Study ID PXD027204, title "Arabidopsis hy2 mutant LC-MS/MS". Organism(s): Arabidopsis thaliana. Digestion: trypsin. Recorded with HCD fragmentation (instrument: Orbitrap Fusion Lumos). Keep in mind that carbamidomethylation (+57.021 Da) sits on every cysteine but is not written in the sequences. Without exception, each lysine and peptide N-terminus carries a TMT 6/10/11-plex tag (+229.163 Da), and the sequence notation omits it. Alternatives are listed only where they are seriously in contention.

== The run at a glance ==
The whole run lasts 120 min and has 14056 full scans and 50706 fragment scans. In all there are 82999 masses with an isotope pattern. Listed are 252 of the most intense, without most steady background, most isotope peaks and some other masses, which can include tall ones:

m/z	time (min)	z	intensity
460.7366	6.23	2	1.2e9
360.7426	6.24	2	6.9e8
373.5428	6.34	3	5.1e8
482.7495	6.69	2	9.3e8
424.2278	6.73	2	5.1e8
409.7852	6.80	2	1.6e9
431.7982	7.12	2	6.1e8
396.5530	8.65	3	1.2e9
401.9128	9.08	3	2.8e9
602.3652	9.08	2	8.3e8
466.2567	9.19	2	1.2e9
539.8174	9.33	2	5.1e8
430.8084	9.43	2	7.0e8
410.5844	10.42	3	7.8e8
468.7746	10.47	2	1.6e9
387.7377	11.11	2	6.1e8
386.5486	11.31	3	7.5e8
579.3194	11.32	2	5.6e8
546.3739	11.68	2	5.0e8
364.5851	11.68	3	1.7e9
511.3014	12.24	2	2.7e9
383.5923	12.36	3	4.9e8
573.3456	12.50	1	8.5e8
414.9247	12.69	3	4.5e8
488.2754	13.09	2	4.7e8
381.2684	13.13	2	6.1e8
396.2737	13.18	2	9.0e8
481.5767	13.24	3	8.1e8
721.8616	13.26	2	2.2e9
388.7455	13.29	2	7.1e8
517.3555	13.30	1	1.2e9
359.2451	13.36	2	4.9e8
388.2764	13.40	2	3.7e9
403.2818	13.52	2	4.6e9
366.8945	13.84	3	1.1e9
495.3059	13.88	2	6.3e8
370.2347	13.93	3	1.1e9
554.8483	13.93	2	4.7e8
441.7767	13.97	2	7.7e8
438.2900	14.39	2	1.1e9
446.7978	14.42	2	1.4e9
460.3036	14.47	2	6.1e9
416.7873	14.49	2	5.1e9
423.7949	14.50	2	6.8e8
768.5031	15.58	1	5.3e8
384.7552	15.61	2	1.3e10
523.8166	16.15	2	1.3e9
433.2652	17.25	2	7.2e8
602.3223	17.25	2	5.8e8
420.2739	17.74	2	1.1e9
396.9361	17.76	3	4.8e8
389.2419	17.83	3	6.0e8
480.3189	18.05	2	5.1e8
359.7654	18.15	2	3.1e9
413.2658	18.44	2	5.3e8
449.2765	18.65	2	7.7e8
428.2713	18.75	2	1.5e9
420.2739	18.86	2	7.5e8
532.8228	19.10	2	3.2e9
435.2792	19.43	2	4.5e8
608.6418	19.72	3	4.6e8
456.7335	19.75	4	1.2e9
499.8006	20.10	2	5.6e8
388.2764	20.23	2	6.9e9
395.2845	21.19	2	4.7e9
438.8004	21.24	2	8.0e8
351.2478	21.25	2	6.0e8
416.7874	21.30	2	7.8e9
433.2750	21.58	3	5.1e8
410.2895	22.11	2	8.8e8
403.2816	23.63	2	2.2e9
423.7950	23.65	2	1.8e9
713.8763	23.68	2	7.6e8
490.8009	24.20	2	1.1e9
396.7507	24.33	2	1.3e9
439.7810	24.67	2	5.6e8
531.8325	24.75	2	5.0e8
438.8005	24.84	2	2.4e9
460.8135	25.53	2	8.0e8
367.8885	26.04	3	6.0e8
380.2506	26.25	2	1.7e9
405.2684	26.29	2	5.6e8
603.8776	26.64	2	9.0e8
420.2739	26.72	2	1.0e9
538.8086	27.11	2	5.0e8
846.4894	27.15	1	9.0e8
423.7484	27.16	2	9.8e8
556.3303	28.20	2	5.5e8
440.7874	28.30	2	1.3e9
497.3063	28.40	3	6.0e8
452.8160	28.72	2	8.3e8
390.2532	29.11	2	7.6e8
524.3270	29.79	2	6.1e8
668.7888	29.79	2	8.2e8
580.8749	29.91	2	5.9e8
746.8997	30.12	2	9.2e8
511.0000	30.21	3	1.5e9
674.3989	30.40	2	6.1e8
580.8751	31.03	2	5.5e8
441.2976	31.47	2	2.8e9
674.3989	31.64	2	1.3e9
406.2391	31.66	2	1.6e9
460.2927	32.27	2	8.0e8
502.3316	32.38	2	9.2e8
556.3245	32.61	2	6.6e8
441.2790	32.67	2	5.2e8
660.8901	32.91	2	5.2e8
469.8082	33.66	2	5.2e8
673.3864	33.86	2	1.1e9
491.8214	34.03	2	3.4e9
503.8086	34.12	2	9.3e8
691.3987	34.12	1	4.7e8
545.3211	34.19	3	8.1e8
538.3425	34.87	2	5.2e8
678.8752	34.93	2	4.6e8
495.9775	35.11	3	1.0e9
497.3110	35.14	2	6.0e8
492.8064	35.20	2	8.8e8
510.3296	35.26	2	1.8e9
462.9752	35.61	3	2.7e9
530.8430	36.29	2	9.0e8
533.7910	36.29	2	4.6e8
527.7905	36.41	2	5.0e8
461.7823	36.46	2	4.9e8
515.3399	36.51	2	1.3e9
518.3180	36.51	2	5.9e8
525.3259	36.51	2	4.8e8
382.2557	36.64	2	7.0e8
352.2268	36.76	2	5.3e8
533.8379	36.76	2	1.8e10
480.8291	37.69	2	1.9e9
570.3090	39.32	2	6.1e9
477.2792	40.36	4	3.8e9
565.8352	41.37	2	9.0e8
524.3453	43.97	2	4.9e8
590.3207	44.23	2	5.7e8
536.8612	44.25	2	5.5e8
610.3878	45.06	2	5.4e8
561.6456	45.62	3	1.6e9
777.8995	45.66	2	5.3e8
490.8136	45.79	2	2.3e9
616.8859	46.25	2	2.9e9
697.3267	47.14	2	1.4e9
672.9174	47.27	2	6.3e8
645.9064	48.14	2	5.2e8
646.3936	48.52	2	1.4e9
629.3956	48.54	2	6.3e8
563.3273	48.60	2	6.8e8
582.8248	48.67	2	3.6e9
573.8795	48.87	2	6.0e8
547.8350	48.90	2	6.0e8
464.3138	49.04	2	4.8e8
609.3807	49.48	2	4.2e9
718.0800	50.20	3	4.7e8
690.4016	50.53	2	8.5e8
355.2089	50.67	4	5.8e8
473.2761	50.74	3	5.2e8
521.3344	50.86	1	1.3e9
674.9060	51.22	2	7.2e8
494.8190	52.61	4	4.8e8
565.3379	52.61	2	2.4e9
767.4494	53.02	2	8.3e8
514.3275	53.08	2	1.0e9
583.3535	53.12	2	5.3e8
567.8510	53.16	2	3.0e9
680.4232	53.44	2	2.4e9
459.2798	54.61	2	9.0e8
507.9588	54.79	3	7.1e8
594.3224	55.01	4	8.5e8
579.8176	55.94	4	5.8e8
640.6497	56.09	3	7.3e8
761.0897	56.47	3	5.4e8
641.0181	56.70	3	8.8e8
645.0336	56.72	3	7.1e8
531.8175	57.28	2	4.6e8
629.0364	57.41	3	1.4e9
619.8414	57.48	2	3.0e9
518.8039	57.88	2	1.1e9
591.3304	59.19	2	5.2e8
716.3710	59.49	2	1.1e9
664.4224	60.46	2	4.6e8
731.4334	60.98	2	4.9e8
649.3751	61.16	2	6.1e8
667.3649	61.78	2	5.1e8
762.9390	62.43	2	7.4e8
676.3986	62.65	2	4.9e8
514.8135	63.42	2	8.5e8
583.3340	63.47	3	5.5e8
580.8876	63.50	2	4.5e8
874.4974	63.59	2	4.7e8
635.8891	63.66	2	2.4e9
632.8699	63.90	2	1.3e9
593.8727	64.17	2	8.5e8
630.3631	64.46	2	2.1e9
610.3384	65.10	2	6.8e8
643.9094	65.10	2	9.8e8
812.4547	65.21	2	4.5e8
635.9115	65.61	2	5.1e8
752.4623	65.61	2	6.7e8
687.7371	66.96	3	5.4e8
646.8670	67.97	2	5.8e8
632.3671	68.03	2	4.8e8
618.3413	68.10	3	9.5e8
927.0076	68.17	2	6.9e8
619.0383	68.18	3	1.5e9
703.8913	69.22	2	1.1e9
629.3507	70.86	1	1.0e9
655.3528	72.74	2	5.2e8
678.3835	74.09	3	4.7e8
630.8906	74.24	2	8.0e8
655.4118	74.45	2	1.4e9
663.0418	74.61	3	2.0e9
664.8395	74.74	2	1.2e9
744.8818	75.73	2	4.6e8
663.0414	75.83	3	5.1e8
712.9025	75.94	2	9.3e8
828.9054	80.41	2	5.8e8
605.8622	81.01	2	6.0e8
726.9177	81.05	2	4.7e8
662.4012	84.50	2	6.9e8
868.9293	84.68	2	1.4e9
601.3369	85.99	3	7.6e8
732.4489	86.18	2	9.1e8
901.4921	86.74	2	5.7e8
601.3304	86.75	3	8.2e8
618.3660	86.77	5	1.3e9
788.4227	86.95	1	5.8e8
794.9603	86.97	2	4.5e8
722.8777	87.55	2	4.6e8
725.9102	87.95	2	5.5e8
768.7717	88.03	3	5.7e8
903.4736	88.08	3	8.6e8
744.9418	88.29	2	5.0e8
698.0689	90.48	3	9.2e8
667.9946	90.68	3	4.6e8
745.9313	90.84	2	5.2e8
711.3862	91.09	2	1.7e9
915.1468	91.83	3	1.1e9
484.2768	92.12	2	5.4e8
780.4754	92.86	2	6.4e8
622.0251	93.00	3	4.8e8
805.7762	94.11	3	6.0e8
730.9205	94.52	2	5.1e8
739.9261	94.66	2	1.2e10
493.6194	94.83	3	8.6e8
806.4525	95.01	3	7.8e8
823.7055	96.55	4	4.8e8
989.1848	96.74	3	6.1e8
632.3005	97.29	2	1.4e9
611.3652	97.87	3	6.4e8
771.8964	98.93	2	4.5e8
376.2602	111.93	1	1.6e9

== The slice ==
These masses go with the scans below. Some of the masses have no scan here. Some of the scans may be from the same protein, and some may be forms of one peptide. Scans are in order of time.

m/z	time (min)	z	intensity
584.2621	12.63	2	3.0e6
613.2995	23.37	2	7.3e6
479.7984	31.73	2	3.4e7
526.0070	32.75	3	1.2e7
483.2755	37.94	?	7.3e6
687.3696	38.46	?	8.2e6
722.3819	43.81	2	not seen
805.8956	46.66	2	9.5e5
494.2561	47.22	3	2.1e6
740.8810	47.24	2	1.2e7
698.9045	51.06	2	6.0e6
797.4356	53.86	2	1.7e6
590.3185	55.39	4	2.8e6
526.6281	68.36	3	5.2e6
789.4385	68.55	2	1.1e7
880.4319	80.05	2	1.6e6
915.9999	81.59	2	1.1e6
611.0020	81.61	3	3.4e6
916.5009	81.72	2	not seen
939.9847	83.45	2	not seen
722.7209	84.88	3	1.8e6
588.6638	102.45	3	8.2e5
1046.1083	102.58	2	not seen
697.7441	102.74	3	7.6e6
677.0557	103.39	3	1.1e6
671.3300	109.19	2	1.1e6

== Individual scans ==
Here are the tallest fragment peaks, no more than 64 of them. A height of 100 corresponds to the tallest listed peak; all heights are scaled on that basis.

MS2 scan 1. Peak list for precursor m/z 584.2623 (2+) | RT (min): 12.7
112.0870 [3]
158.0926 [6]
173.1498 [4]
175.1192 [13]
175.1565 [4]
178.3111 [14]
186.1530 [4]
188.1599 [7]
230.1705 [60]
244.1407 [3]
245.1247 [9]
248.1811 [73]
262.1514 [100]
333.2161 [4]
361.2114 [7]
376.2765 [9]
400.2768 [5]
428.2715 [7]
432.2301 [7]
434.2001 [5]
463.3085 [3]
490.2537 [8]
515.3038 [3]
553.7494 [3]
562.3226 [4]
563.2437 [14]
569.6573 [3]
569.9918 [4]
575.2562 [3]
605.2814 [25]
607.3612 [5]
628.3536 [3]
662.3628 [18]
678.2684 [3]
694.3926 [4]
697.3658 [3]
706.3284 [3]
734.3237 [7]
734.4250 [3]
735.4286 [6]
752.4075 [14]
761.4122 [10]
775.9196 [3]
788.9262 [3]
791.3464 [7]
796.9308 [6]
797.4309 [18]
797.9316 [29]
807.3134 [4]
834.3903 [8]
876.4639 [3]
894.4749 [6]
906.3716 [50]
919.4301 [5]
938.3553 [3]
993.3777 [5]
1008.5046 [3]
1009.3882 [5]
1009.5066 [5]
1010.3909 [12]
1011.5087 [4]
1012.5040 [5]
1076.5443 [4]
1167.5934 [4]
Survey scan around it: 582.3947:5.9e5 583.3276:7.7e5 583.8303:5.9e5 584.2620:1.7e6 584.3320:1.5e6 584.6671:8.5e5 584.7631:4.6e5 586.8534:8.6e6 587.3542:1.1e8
Identified fragments:
y2	262.1514
cleaved tag	230.1705
b6	906.3716
b3	605.2814
y5	563.2437
y1	175.1192
y2-NH3	245.1247
b2	490.2537
b5	791.3464
b1	361.2114
b4	734.3237
y1-NH3	158.0926
y4	434.2001
a1	333.2161
y7	807.3134
a4	706.3284
imm(R-NH3)	112.0870
y6	678.2684
parent-H2O^2	575.2562
y2-H2O	244.1407
Best hit: MEDEGDSR
How sure: 99%
Other contenders: -

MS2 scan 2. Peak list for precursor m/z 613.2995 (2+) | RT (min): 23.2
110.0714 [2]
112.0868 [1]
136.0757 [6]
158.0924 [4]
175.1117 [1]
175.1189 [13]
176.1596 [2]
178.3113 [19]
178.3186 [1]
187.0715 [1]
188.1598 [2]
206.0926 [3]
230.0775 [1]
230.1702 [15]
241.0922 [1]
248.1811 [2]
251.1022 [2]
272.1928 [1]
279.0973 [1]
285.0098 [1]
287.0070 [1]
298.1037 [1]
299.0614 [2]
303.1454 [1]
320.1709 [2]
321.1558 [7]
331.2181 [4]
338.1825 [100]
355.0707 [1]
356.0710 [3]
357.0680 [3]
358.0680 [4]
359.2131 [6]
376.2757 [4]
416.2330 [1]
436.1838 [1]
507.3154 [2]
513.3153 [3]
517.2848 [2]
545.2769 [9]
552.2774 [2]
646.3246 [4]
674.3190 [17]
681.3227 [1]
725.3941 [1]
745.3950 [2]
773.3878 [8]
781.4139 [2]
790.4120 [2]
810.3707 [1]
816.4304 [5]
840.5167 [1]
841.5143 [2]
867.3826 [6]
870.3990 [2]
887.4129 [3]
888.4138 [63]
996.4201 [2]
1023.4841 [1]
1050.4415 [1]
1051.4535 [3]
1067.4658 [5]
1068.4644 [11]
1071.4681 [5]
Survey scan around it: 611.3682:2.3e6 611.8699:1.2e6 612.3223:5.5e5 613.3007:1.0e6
Identified fragments:
y2	338.1825
b6	888.4138
b4	674.3190
cleaved tag	230.1702
y1	175.1189
b3	545.2769
b5	773.3878
y2-NH3	321.1558
b1	359.2131
imm(Y)	136.0757
y7	867.3826
a4	646.3246
a1	331.2181
y1-NH3	158.0924
a5	745.3950
a3	517.2848
y4	552.2774
internal-DY-CO	251.1022
y2-H2O	320.1709
b6-H2O	870.3990
y5	681.3227
imm(R-NH3)	112.0868
y6	810.3707
internal-DY	279.0973
b2	416.2330
internal-GE	187.0715
y3-NH3	436.1838
Best hit: EGEEVDYR
How sure: 99%
Other contenders: -

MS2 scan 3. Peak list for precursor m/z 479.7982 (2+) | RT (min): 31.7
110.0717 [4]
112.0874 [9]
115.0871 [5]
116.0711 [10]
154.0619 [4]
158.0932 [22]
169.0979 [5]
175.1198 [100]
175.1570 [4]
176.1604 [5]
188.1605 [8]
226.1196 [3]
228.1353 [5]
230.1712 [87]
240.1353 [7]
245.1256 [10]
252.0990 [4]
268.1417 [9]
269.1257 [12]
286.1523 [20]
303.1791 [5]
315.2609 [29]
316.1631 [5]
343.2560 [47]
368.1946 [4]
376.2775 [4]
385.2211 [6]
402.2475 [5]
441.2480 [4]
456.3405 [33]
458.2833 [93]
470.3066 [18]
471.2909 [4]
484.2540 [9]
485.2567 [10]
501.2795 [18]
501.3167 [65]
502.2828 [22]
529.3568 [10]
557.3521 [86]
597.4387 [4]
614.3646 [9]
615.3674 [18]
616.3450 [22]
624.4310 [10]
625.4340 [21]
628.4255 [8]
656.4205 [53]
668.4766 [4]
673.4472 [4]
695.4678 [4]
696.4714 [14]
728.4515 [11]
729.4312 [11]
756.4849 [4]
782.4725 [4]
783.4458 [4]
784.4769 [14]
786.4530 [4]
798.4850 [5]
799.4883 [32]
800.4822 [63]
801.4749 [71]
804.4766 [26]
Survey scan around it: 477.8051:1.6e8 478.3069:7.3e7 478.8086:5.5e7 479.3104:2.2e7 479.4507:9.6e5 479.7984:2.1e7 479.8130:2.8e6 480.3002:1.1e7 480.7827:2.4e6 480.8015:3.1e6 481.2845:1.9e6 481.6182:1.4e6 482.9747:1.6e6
Identified fragments:
y1	175.1198
b2	458.2833
cleaved tag	230.1712
b3	557.3521
y5	501.3167
b1	343.2560
a1	315.2609
y6	616.3450
y1-NH3	158.0932
b6	784.4769
a3	529.3568
imm(R-NH3)	112.0874
y4-NH3	385.2211
y4	402.2475
internal-GLG	228.1353
a6	756.4849
parent-NH3^2	471.2909
Best hit: IDVGLGR
How sure: 70%
Other contenders: something else - 30%
Likely co-fragmented peptide: IIPAASR/2 at m/z 478.81, with b2 456.3405, y5 501.2795, y6 614.3646, b4 624.4310, b5 695.4678

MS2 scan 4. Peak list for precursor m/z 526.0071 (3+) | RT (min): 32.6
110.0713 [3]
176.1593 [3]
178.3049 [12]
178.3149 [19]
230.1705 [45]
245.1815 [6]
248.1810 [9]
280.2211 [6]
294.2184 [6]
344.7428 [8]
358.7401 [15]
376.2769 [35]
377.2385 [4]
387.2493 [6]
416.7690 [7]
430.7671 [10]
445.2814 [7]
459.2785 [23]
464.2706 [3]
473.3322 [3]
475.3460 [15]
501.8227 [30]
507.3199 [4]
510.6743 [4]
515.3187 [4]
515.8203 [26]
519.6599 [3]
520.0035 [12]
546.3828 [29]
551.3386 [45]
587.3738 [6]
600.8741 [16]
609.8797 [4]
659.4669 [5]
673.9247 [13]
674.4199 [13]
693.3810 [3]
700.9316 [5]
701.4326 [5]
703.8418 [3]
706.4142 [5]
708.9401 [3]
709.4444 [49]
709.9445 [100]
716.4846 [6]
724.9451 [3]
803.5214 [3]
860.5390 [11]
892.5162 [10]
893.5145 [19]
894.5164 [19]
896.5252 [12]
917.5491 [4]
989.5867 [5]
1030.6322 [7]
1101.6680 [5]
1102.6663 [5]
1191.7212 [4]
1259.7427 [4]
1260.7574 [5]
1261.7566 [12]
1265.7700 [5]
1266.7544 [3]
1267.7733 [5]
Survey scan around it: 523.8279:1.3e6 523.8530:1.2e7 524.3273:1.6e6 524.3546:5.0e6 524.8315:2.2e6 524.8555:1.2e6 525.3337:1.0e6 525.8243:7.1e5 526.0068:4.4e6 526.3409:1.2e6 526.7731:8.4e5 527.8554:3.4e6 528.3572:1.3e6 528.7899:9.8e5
Identified fragments:
b7^2	551.3386
cleaved tag	230.1705
y1	376.2769
y3	546.3828
b6^2	515.8203
b5^2	459.2785
b8^2	600.8741
y2	475.3460
b2^2	358.7401
parent-H2O^3	520.0035
b4^2	430.7671
b6	1030.6322
b3^2	387.2493
b1^2	294.2184
b7 13C	1102.6663
b7	1101.6680
y4	659.4669
y8	989.5867
b5	917.5491
y6	803.5214
Best hit: KEGSGIAVK
How sure: 99%
Other contenders: -

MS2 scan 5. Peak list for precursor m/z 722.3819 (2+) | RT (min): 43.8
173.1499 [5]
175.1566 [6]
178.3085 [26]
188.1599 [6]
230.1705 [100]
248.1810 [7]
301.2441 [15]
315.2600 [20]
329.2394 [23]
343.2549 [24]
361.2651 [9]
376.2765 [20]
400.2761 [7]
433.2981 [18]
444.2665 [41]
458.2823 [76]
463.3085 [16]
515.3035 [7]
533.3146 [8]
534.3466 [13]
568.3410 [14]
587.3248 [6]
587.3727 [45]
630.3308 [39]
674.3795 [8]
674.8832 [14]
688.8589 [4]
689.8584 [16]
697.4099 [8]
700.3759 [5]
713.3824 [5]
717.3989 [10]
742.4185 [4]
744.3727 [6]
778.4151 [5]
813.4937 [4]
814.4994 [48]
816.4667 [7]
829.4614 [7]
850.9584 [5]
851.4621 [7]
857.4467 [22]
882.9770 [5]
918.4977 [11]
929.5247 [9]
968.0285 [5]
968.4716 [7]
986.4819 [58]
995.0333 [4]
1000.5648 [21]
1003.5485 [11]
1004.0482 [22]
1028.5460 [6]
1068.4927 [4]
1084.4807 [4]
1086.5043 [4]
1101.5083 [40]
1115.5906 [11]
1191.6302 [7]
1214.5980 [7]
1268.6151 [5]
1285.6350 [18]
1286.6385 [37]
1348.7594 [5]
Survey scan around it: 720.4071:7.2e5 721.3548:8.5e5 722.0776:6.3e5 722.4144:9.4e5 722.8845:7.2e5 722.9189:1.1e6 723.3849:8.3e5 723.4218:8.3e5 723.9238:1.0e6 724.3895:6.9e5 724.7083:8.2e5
Identified fragments:
cleaved tag	230.1705
b2	458.2823
y6	986.4819
y7	1101.5083
b1	343.2549
y5	857.4467
a1	315.2600
y1	376.2765
y2	433.2981
y3	534.3466
y4	697.4099
y6-H2O	968.4716
b3	587.3248
parent-H2O^2	713.3824
y7-NH3	1084.4807
b7	1068.4927
Best hit: IN(deam)ECYTGK
How sure: 99%
Other contenders: -

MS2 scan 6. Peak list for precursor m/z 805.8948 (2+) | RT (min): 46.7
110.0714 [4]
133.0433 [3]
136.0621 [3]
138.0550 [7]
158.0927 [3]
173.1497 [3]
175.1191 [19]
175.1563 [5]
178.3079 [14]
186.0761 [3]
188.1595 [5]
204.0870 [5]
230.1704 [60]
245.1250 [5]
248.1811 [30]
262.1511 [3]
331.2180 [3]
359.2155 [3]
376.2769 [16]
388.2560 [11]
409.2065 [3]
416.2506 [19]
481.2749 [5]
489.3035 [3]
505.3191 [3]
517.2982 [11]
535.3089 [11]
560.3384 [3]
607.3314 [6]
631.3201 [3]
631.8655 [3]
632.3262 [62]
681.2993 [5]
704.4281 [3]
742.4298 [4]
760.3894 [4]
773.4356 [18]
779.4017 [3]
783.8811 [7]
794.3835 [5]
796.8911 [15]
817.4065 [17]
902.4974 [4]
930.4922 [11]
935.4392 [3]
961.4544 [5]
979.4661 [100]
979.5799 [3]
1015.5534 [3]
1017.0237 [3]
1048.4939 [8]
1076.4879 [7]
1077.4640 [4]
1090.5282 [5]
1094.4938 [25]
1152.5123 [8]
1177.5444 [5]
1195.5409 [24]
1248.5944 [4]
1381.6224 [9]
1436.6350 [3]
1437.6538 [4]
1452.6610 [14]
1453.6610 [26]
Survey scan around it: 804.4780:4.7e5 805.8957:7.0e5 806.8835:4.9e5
Identified fragments: no assignments
Best hit: no confident match

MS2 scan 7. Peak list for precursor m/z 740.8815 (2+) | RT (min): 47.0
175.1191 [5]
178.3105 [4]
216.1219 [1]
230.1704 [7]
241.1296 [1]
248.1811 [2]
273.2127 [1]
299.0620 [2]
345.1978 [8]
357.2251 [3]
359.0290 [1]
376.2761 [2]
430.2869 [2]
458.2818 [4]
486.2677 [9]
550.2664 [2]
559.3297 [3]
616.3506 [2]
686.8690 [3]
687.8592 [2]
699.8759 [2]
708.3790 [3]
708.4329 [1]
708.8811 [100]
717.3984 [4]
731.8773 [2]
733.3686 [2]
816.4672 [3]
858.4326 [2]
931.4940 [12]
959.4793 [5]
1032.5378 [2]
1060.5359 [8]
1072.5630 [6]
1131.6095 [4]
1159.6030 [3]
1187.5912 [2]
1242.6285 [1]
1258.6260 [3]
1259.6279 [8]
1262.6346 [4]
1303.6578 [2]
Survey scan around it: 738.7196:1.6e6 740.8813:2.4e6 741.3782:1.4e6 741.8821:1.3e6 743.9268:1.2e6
Identified fragments:
parent-CH4SO^2	708.8811
b7	931.4940
y4-CH4SO	486.2677
b1	345.1978
b8	1060.5359
cleaved tag	230.1704
y10-CH4SO	1072.5630
y1	175.1191
y9-CH4SO	959.4793
b5	717.3984
a9	1131.6095
b2	458.2818
y3-CH4SO	357.2251
b9	1159.6030
b3	559.3297
b6	816.4672
y8-CH4SO	858.4326
a2	430.2869
parent-H2O^2	731.8773
y4	550.2664
b4	616.3506
a8	1032.5378
Best hit: DITGTVDEVM(ox)R
How sure: 99%
Other contenders: -

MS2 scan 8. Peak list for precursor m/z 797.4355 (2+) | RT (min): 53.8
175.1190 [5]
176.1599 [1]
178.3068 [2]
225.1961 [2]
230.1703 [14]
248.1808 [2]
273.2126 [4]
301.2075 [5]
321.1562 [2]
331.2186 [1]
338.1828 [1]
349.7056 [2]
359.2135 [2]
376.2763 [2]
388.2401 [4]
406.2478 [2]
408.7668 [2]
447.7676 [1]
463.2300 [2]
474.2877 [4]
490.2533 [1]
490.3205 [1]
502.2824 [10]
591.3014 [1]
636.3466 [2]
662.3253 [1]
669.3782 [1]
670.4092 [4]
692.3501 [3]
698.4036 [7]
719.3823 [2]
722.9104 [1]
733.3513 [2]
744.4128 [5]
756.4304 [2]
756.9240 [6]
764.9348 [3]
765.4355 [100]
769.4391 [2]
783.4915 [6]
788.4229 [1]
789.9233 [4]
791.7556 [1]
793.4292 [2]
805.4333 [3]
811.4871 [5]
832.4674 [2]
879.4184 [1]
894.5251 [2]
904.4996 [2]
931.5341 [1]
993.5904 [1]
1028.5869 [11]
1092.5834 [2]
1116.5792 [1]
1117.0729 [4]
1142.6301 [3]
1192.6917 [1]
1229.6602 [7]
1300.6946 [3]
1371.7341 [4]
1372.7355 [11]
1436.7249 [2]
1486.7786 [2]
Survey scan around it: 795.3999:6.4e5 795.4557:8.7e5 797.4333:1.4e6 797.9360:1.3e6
Identified fragments:
parent-CH4SO^2	765.4355
cleaved tag	230.1703
y9-CH4SO	1028.5869
b3	502.2824
y11-CH4SO	1229.6602
b5	698.4036
a6	783.4915
b6	811.4871
y1	175.1190
b1	301.2075
a3	474.2877
a1	273.2126
a5	670.4092
b2	388.2401
y10-CH4SO	1142.6301
y7-CH4SO	832.4674
b7-CH4SO	894.5251
y6-CH4SO	719.3823
y2-NH3	321.1562
y9	1092.5834
y5	636.3466
b8-CH4SO	993.5904
parent-H2O^2	788.4229
y8-CH4SO	931.5341
y2	338.1828
b10-CH4SO	1192.6917
Best hit: ASNPVIM(ox)VQAYR
How sure: 99%
Other contenders: -

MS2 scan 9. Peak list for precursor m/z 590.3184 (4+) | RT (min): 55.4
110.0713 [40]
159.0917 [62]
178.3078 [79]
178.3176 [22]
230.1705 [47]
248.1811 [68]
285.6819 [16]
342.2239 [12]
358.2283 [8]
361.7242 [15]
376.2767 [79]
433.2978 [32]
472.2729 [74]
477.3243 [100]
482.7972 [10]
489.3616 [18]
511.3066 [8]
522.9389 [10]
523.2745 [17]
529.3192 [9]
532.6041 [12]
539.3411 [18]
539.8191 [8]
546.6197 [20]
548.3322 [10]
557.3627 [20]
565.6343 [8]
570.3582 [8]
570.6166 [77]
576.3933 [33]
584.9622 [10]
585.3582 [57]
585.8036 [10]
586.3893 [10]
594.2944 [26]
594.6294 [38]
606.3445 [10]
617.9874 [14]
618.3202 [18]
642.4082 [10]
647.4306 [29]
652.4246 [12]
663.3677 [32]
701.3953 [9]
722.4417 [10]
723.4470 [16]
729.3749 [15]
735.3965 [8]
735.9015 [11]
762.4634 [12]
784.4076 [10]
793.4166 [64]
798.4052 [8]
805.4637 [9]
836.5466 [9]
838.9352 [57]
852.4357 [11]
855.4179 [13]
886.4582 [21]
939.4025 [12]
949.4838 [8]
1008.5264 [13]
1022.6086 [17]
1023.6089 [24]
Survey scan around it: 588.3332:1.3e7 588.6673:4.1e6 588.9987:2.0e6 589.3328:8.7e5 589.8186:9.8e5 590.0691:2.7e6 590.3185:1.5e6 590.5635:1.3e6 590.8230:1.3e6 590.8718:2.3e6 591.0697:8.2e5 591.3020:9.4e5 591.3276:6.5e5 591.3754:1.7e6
Identified fragments: no assignments
Best hit: unidentified

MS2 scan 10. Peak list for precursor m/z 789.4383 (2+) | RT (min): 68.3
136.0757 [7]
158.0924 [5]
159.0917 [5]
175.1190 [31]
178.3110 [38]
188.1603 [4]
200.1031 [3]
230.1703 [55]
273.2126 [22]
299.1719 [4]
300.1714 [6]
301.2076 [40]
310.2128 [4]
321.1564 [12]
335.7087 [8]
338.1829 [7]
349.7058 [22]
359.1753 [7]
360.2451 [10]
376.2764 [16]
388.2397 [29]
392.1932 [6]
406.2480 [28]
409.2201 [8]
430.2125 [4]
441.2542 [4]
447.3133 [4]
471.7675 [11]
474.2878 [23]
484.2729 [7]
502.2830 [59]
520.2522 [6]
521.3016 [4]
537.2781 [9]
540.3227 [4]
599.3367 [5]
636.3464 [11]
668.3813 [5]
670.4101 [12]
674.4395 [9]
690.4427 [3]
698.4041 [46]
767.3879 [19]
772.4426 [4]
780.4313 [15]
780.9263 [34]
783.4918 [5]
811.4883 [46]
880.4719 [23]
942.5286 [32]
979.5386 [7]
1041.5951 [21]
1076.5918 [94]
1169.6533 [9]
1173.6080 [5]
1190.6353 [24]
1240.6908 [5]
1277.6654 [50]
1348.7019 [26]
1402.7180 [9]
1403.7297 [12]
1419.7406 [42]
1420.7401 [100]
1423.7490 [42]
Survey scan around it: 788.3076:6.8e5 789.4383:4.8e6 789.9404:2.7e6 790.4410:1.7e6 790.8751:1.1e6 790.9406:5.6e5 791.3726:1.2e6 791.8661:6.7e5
Relative to scan 8, the neutral mass is about 15.99 Da lighter. Recurring here: scan 8's b1, b2, b3, b5, b6, y1, y2 and y5. Shifted by that mass: that scan's y9 to 1076.5918.
Identified fragments:
y9	1076.5918
b3	502.2830
cleaved tag	230.1703
y11	1277.6654
b5	698.4041
b6	811.4883
b1	301.2076
parent-NH3^2	780.9263
b7	942.5286
y1	175.1190
b2	388.2397
y10	1190.6353
a3	474.2878
y7	880.4719
a1	273.2126
b8	1041.5951
y6	767.3879
parent-H2O^2	780.4313
y2-NH3	321.1564
a5	670.4101
y5	636.3464
a2	360.2451
y4	537.2781
b9	1169.6533
y3	409.2201
internal-MVQ	359.1753
y8	979.5386
imm(Y)	136.0757
y2	338.1829
b3-H2O	484.2729
y4-NH3	520.2522
y3-NH3	392.1932
b4	599.3367
a6	783.4918
b10	1240.6908
y1-NH3	158.0924
internal-PVIMVQ	668.3813
y10-NH3	1173.6080
internal-PVI	310.2128
internal-PVIM	441.2542
internal-VQA	299.1719
internal-PVIMV	540.3227
internal-MVQA	430.2125
internal-QA	200.1031
Best hit: ASNPVIMVQAYR
How sure: 99%
Other contenders: -

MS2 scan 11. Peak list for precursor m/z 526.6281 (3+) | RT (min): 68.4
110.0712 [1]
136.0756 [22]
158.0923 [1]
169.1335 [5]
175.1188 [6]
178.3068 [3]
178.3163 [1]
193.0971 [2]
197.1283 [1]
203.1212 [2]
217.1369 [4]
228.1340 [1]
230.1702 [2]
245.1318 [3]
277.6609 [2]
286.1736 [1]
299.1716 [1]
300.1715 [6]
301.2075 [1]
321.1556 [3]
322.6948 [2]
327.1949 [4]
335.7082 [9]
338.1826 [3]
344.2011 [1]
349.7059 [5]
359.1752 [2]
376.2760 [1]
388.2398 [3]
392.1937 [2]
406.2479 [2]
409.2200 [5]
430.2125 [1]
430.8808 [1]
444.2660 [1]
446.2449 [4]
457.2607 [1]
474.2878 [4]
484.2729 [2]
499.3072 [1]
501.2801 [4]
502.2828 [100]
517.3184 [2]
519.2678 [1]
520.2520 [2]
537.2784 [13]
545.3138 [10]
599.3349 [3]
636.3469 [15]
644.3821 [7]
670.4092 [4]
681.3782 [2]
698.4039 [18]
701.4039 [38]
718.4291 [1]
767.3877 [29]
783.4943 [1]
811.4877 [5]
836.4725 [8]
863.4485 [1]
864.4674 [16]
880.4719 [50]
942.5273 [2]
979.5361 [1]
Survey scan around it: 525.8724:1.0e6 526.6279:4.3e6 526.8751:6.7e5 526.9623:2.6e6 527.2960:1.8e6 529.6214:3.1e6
Same neutral mass as scan 10, in a different charge state and at about the same time. Recurring here: that scan's y1, y2, y3, y4, y5, y6, y7 and y8.
Identified fragments:
b3	502.2828
y7	880.4719
y6	767.3877
imm(Y)	136.0756
b5	698.4039
y5	636.3469
y4	537.2784
y1	175.1188
internal-PV-CO	169.1335
y3	409.2200
b6	811.4877
a3	474.2878
a5	670.4092
internal-IM-CO	217.1369
b2	388.2398
b4	599.3349
internal-IM	245.1318
y2	338.1826
y2-NH3	321.1556
cleaved tag	230.1702
b7	942.5273
y4-NH3	520.2520
internal-MVQ	359.1752
b3-H2O	484.2729
b5-NH3	681.3782
y3-NH3	392.1937
b1	301.2075
y7-NH3	863.4485
internal-MVQA	430.2125
internal-VQ	228.1340
y8	979.5361
y1-NH3	158.0923
internal-PV	197.1283
y4-H2O	519.2678
internal-VQA	299.1716
a6	783.4943
internal-VIM	344.2011
Best hit: ASNPVIMVQAYR
How sure: 99%
Other contenders: -

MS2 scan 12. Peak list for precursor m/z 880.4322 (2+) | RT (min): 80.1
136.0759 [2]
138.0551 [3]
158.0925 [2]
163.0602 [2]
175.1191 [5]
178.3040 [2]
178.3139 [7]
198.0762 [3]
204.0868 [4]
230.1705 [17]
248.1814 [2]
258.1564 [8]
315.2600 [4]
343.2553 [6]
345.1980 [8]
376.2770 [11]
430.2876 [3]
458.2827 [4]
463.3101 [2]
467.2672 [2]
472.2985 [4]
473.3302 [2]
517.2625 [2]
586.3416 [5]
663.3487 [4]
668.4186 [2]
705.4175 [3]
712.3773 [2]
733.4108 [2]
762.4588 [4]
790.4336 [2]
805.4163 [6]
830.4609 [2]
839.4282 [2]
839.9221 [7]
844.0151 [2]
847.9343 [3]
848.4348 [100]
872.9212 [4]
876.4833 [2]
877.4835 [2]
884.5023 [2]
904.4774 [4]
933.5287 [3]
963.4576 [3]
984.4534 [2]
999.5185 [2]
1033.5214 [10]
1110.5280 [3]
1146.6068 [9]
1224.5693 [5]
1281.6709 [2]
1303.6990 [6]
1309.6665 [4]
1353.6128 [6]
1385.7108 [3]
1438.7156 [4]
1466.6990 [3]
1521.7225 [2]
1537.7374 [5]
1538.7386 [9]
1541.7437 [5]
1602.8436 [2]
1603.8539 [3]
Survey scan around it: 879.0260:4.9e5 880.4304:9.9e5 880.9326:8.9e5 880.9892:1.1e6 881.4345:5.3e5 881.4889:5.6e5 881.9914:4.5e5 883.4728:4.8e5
Identified fragments:
parent-CH4SO^2	848.4348
cleaved tag	230.1705
b7	1033.5214
b8	1146.6068
y2-CH4SO	258.1564
b1	343.2553
y11-CH4SO	1353.6128
y10-CH4SO	1224.5693
y1	175.1191
b3	586.3416
b2	472.2985
b10	1438.7156
a1	315.2600
b9	1309.6665
y5-CH4SO	663.3487
b6	904.4774
y8-CH4SO	963.4576
y9-CH4SO	1110.5280
a4	705.4175
a9	1281.6709
imm(Y)	136.0759
b4	733.4108
b5	790.4336
y1-NH3	158.0925
a6	876.4833
Best hit: LENFGNELYEM(ox)R
How sure: 99%
Other contenders: -
Likely co-fragmented peptide: DLPTLDDSLADK/2 at m/z 880.99, with y1 376.2770, b2 458.2827, y5 762.4588, y6 877.4835, b7 999.5185, y10 1303.6990, b11 1385.7108

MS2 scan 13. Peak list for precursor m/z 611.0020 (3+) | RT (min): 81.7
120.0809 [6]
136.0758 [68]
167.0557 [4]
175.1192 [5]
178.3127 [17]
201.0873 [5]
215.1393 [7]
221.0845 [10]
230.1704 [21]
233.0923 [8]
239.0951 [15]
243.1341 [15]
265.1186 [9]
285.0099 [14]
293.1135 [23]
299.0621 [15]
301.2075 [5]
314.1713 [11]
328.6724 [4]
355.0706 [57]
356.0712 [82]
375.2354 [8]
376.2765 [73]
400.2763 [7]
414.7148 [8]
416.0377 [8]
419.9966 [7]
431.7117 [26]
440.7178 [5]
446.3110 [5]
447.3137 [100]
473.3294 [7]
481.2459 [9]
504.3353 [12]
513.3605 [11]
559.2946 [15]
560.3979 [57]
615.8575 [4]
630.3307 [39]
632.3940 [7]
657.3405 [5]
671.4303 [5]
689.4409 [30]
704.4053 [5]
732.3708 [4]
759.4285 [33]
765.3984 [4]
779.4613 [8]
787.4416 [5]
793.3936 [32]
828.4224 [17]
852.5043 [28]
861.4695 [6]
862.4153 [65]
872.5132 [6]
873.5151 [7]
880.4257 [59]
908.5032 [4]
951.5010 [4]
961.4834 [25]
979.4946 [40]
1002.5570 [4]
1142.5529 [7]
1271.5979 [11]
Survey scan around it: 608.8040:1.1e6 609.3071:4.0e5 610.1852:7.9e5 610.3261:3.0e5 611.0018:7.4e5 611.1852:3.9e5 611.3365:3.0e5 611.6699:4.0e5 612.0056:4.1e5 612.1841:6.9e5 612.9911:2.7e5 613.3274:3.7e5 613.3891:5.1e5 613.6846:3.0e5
Identified fragments:
y2	447.3137
y1	376.2765
imm(Y)	136.0758
b6-H2O	862.4153
b6	880.4257
y3	560.3979
b7	979.4946
b4	630.3307
b5	793.3936
y4	689.4409
y5	852.5043
b7-H2O	961.4834
internal-YE	293.1135
cleaved tag	230.1704
b3	559.2946
internal-EL	243.1341
b9	1271.5979
internal-ELA	314.1713
internal-YE-CO	265.1186
b8	1142.5529
internal-EL-CO	215.1393
y4-H2O	671.4303
internal-EA	201.0873
b1	301.2075
a7	951.5010
a5	765.3984
Best hit: AEEAYSVYELAK
How sure: 99%
Other contenders: -

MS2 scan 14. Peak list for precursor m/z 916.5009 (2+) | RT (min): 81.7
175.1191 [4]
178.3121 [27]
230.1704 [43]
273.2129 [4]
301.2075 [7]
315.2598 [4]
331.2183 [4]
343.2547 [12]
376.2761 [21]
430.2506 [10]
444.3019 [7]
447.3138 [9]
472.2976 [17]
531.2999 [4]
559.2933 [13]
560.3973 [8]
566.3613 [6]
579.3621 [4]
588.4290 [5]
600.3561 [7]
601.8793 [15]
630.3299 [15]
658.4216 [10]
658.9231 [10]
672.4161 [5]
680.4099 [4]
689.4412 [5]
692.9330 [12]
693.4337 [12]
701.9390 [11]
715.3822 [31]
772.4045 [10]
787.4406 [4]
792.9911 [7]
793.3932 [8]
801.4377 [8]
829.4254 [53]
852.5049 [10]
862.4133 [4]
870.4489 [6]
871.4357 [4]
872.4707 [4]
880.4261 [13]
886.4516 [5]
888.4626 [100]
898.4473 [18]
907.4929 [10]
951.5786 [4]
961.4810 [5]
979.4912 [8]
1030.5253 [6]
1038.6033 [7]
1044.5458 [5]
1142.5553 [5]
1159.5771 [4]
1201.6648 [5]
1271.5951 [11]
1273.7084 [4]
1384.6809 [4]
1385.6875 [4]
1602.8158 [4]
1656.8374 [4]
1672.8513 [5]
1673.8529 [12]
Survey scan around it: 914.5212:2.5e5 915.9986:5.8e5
Identified fragments:
cleaved tag	230.1704
y1	376.2761
b4	630.3299
b6	880.4261
b3	559.2933
b9	1271.5951
b2	430.2506
parent-NH3^2	907.4929
y5	852.5049
y2	447.3138
b5	793.3932
b7	979.4912
y3	560.3973
y7	1038.6033
b1	301.2075
b7-H2O	961.4810
y4	689.4412
b8	1142.5553
y4-NH3	672.4161
y8	1201.6648
b10 13C	1385.6875
a3	531.2999
b10	1384.6809
b6-H2O	862.4133
y6	951.5786
a1	273.2129
Best hit: AEEAYSVYELAK selected as M+1
How sure: 99%
Other contenders: -

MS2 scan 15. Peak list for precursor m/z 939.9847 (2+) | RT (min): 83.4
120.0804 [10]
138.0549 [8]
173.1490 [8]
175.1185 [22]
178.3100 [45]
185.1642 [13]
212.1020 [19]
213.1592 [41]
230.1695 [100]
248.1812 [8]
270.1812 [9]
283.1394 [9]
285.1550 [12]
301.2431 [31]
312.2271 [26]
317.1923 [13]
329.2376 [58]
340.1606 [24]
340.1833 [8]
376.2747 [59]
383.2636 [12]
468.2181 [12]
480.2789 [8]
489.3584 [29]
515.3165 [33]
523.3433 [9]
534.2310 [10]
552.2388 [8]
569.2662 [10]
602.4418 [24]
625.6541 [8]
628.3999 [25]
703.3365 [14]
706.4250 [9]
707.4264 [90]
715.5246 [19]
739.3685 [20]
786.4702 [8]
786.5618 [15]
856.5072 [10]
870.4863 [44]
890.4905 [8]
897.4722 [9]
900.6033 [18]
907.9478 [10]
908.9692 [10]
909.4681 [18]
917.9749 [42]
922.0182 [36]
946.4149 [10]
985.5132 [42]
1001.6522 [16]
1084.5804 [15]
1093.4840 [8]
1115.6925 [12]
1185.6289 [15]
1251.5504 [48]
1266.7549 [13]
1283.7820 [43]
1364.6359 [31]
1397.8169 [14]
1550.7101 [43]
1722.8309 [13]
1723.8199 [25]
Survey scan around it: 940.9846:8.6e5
Identified fragments:
cleaved tag	230.1695
b1	329.2376
y11	1251.5504
y13	1550.7101
b2	515.3165
a1	301.2431
y12	1364.6359
b3	628.3999
y1	175.1185
y6	703.3365
y3	317.1923
y8	946.4149
imm(F)	120.0804
b5	786.4702
y9	1093.4840
Best hit: VWLGTFNEQEEAAR
How sure: 95%
Other contenders: -

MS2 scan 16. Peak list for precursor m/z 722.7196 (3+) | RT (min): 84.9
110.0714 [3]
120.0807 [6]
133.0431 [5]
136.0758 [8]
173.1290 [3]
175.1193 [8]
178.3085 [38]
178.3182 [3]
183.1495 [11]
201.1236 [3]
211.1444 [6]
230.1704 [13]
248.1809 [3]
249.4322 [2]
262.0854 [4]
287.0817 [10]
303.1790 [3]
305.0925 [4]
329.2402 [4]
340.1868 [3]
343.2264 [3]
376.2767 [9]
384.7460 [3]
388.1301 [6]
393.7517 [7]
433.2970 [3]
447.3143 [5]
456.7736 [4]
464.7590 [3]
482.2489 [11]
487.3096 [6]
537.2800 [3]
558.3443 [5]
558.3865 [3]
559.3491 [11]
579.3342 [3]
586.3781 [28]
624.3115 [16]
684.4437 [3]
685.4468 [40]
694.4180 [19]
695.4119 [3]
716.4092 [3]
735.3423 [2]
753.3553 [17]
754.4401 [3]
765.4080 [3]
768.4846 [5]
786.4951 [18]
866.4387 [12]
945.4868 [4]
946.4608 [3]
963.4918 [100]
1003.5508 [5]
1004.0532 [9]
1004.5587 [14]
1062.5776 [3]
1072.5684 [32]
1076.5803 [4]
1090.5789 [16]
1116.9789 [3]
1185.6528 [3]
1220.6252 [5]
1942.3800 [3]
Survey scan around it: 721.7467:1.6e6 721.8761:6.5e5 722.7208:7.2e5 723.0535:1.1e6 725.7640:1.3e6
Identified fragments:
y8	963.4918
b5	685.4468
b9-H2O	1072.5684
b4	586.3781
b6	786.4951
y6	753.3553
b9	1090.5789
y5	624.3115
cleaved tag	230.1704
y7	866.4387
y8^2	482.2489
internal-IP-CO	183.1495
internal-CGS-H2O	287.0817
y1	175.1193
imm(F)	120.0807
b3	487.3096
internal-IP	211.1444
imm(C(cam))	133.0431
b8	1003.5508
y11	1220.6252
b6-H2O	768.4846
y8-H2O	945.4868
b1	329.2402
internal-CGS	305.0925
y9	1076.5803
internal-TC	262.0854
a9	1062.5776
a4	558.3865
internal-VT	201.1236
y4	537.2800
b10-H2O	1185.6528
y2	303.1790
y8-NH3	946.4608
internal-PLE	340.1868
internal-VT-CO	173.1290
y6-H2O	735.3423
Best hit: VTGVVTCGSIPLESSFQR
How sure: 99%
Other contenders: -

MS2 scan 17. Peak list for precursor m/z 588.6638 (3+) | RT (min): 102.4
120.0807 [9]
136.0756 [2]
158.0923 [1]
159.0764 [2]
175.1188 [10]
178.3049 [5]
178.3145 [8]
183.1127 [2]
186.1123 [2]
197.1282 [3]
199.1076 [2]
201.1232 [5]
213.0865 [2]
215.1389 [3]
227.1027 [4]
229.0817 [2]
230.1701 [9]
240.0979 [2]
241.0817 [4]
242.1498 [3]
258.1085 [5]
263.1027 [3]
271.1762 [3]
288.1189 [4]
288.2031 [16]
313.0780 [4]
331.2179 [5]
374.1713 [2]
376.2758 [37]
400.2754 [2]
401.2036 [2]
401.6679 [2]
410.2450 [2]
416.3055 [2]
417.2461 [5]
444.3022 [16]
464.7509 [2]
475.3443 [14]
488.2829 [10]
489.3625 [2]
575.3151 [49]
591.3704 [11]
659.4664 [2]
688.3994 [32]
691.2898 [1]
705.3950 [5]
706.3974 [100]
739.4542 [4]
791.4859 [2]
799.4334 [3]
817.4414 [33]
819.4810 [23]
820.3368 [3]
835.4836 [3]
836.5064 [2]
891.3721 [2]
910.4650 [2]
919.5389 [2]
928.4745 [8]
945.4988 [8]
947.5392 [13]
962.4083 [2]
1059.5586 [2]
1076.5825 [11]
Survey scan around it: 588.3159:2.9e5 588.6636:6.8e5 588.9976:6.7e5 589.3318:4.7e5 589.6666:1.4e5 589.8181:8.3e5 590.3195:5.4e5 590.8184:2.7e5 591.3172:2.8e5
Identified fragments:
b4	706.3974
y5	575.3151
y7	817.4414
y6	688.3994
b5	819.4810
b2	444.3022
y2	288.2031
b6	947.5392
b3	591.3704
b7	1076.5825
y1	175.1188
y4	488.2829
cleaved tag	230.1701
imm(F)	120.0807
y8-NH3	928.4745
y8	945.4988
internal-IS	201.1232
y3	417.2461
internal-QE	258.1085
b1	331.2179
internal-SAE	288.1189
internal-LQ	242.1498
y2-NH3	271.1762
internal-FD	263.1027
y7-H2O	799.4334
a6	919.5389
b7-NH3	1059.5586
a5	791.4859
internal-EISA	401.2036
internal-QE-H2O	240.0979
internal-IS-H2O	183.1127
a2	416.3055
internal-SA	159.0764
y1-NH3	158.0923
Best hit: TLFDLQEISAEIR
How sure: 99%
Other contenders: -

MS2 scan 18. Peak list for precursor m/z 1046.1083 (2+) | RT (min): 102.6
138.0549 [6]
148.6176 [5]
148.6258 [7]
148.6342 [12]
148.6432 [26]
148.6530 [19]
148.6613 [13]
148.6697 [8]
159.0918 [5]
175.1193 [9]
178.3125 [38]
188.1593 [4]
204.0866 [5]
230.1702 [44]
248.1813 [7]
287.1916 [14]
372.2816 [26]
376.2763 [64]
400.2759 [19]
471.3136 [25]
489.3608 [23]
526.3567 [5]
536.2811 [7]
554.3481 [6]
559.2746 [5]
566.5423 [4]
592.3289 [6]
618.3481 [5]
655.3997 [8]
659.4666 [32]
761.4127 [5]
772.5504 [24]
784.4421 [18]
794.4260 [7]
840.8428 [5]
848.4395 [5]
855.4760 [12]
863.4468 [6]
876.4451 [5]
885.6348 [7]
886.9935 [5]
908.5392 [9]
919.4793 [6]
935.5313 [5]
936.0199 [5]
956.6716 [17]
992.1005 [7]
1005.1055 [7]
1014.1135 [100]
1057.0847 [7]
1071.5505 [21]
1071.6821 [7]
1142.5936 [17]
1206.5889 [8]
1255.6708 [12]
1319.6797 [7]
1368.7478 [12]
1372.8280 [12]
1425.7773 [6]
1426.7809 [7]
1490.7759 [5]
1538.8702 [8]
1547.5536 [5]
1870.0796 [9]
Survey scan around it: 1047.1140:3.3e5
Identified fragments:
parent-CH4SO^2	1014.1135
y1	376.2763
cleaved tag	230.1702
y4	659.4666
a2	372.2816
b3	471.3136
y5	772.5504
y2	489.3608
b9-CH4SO	1071.5505
b2	400.2759
b6-CH4SO	784.4421
b10-CH4SO	1142.5936
y7	956.6716
b1	287.1916
b7-CH4SO	855.4760
y11	1372.8280
b11-CH4SO	1255.6708
b14-CH4SO	1538.8702
b5-CH4SO	655.3997
b10	1206.5889
y6	885.6348
b13-CH4SO 13C	1426.7809
b11	1319.6797
b7	919.4793
b4-CH4SO	554.3481
b13-CH4SO	1425.7773
b6	848.4395
b4	618.3481
Best hit: GIAM(ox)TEATDALIGLIK
How sure: 99%
Other contenders: -

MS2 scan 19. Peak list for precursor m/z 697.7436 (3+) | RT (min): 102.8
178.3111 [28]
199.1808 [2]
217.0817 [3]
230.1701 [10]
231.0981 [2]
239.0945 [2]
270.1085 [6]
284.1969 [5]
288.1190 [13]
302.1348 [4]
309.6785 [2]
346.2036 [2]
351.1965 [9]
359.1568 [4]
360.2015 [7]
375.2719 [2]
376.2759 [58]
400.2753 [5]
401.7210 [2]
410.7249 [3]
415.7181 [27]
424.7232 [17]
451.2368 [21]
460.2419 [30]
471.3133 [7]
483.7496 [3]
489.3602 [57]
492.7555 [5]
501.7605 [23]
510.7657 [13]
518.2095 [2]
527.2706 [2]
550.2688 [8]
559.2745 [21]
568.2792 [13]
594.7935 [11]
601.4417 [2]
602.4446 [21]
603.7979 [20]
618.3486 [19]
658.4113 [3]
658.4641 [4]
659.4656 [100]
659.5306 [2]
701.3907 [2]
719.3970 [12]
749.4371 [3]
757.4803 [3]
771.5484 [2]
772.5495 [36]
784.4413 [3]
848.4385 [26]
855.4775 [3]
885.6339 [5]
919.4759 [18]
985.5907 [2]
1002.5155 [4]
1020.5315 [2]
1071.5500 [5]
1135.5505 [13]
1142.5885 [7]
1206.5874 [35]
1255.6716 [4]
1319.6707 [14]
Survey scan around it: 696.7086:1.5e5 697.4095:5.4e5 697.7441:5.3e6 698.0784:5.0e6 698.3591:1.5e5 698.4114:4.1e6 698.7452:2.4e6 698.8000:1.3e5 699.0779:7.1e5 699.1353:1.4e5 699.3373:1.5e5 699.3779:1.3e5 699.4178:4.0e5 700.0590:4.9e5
Same neutral mass as scan 18, at another charge and at about the same time. Shared peaks include that scan's b7, b10, b11, y1, y2, y4, y5 and y6.
Identified fragments:
y4	659.4656
y1	376.2759
y2	489.3602
y5	772.5495
b10	1206.5874
b6	848.4385
y3	602.4446
b4	618.3486
b7	919.4759
b11	1319.6707
b9	1135.5505
internal-ATD	288.1190
b5	719.3970
cleaved tag	230.1701
b10-CH4SO	1142.5885
b3	471.3133
internal-ATD-H2O	270.1085
y6	885.6339
b9-CH4SO	1071.5500
b2	400.2753
internal-LIG	284.1969
b11-CH4SO	1255.6716
internal-ATDA	359.1568
internal-TEA	302.1348
b8-H2O	1002.5155
internal-TD	217.0817
b6-CH4SO	784.4413
b7-CH4SO	855.4775
internal-TE	231.0981
b8	1020.5315
b5-H2O	701.3907
Best hit: GIAM(ox)TEATDALIGLIK
How sure: 99%
Other contenders: -

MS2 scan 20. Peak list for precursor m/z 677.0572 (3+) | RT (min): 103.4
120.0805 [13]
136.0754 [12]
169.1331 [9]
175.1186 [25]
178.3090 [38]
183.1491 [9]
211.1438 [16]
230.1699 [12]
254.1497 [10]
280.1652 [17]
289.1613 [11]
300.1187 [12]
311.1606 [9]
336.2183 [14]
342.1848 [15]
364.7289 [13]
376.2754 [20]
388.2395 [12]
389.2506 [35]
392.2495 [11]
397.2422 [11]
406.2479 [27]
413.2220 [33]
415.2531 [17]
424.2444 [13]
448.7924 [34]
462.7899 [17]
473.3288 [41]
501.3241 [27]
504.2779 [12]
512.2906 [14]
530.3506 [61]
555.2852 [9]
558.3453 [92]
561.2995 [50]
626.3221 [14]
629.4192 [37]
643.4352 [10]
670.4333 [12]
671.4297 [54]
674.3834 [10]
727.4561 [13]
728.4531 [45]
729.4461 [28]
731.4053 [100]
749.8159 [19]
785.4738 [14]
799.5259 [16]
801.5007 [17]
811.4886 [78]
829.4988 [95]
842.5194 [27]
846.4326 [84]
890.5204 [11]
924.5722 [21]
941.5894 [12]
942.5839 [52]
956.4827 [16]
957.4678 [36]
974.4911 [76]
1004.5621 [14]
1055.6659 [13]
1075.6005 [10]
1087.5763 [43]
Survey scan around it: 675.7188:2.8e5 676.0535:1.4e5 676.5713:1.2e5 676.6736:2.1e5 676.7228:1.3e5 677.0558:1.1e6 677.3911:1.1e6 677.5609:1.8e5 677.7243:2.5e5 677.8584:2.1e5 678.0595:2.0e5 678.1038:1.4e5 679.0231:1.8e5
Identified fragments:
y7	731.4053
b7	829.4988
b4	558.3453
y8	846.4326
b7-H2O	811.4886
y9	974.4911
a4	530.3506
b5	671.4297
b8	942.5839
y5	561.2995
b6	728.4531
y10	1087.5763
a3	473.3288
y9-NH3	957.4678
y3	389.2506
b3	501.3241
y1	175.1186
b8-H2O	924.5722
a7	801.5007
y9-H2O	956.4827
b9	1055.6659
b2	388.2395
y4	504.2779
cleaved tag	230.1699
a5	643.4352
y6	674.3834
Best hit: SAIGIGTLLQDGLGDTIR
How sure: 99%
Other contenders: -

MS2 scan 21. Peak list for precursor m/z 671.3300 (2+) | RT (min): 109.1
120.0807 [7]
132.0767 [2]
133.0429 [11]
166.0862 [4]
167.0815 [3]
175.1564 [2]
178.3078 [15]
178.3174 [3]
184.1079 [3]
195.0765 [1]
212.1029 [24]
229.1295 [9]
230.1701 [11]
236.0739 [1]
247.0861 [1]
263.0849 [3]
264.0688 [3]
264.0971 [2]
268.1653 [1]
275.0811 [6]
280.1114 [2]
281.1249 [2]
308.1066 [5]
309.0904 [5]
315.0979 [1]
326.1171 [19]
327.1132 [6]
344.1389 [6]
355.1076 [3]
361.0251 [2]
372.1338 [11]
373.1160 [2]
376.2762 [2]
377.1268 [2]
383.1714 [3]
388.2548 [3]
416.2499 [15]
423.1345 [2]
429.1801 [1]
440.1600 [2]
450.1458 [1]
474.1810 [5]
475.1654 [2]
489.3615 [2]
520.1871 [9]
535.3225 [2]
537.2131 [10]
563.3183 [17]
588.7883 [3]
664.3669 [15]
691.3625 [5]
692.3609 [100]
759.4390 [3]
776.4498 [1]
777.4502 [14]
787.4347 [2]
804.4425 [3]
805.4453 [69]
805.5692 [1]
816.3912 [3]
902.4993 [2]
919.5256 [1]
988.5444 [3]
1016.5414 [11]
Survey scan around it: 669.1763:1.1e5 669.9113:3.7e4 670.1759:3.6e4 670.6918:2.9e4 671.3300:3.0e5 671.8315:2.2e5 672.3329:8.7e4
Identified fragments:
b3	692.3609
b4	805.4453
internal-PN	212.1029
y2	326.1171
b2	563.3183
a3	664.3669
b1	416.2499
a4	777.4502
imm(C(cam))	133.0429
b6	1016.5414
internal-PNC	372.1338
cleaved tag	230.1701
y4	537.2131
y4-NH3	520.1871
imm(F)	120.0807
internal-NC	275.0811
y2-H2O	308.1066
y1	166.0862
a6	988.5444
internal-PN-CO	184.1079
a1	388.2548
b4-H2O	787.4347
a2	535.3225
b5	902.4993
y3	440.1600
y3-NH3	423.1345
internal-NC-CO	247.0861
Best hit: WFELPNCF
How sure: 99%
Other contenders: -

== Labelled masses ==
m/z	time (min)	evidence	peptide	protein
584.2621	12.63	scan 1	MEDEGDSR	BCA5
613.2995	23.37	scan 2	EGEEVDYR	ISPG
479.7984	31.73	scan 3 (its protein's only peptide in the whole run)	IDVGLGR (uncertain)	Luciferase-like domain-containing protein (A0A178U7A4), if the peptide is right (rests on one peptide)
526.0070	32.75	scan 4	KEGSGIAVK	BCA5
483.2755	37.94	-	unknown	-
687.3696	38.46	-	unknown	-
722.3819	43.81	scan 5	IN(deam)ECYTGK	CCD1
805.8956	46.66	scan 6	unknown	-
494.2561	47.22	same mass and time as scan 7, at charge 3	DITGTVDEVM(ox)R	ISPG
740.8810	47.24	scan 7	DITGTVDEVM(ox)R	ISPG
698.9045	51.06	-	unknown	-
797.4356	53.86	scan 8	ASNPVIM(ox)VQAYR	ISPG
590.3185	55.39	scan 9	unknown	-
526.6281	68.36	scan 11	ASNPVIMVQAYR	ISPG
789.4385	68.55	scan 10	ASNPVIMVQAYR	ISPG
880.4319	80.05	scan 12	LENFGNELYEM(ox)R	CCD1
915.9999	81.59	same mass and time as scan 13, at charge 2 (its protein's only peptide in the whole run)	AEEAYSVYELAK	At3g02650 (rests on one peptide)
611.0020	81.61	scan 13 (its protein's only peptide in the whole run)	AEEAYSVYELAK	At3g02650 (rests on one peptide)
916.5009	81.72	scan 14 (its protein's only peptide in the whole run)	AEEAYSVYELAK selected as M+1	At3g02650 (rests on one peptide)
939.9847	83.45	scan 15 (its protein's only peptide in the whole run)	VWLGTFNEQEEAAR	RAV2 (rests on one peptide)
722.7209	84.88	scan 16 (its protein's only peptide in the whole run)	VTGVVTCGSIPLESSFQR	Uncharacterized protein AT4g22290 (O49634) (rests on one peptide)
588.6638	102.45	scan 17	TLFDLQEISAEIR	ISPG
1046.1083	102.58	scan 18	GIAM(ox)TEATDALIGLIK	ISPG
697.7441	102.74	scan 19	GIAM(ox)TEATDALIGLIK	ISPG
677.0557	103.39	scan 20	SAIGIGTLLQDGLGDTIR	ISPG
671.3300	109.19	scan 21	WFELPNCF	CCD1

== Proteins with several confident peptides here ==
- Scans 1 and 4: 2 peptides of Beta carbonic anhydrase 5, chloroplastic (BCA5, Q94CE3). These scans cover residues 191-198 and 287-295 of its 301 residues.
- Scans 2, 7, 8, 10, 11, 17, 18, 19 and 20: 6 peptides of 4-hydroxy-3-methylbut-2-en-1-yl diphosphate synthase (ferredoxin), chloroplastic (ISPG, F4K0E8). These scans cover residues 115-125, 282-293, 325-342, 398-405, 650-662 and 713-728 of its 741 residues.
- Scans 5, 12 and 21: 3 peptides of Carotenoid 9,10(9',10')-cleavage dioxygenase 1 (CCD1, O65572). These scans cover residues 326-333, 370-381 and 404-411 of its 538 residues.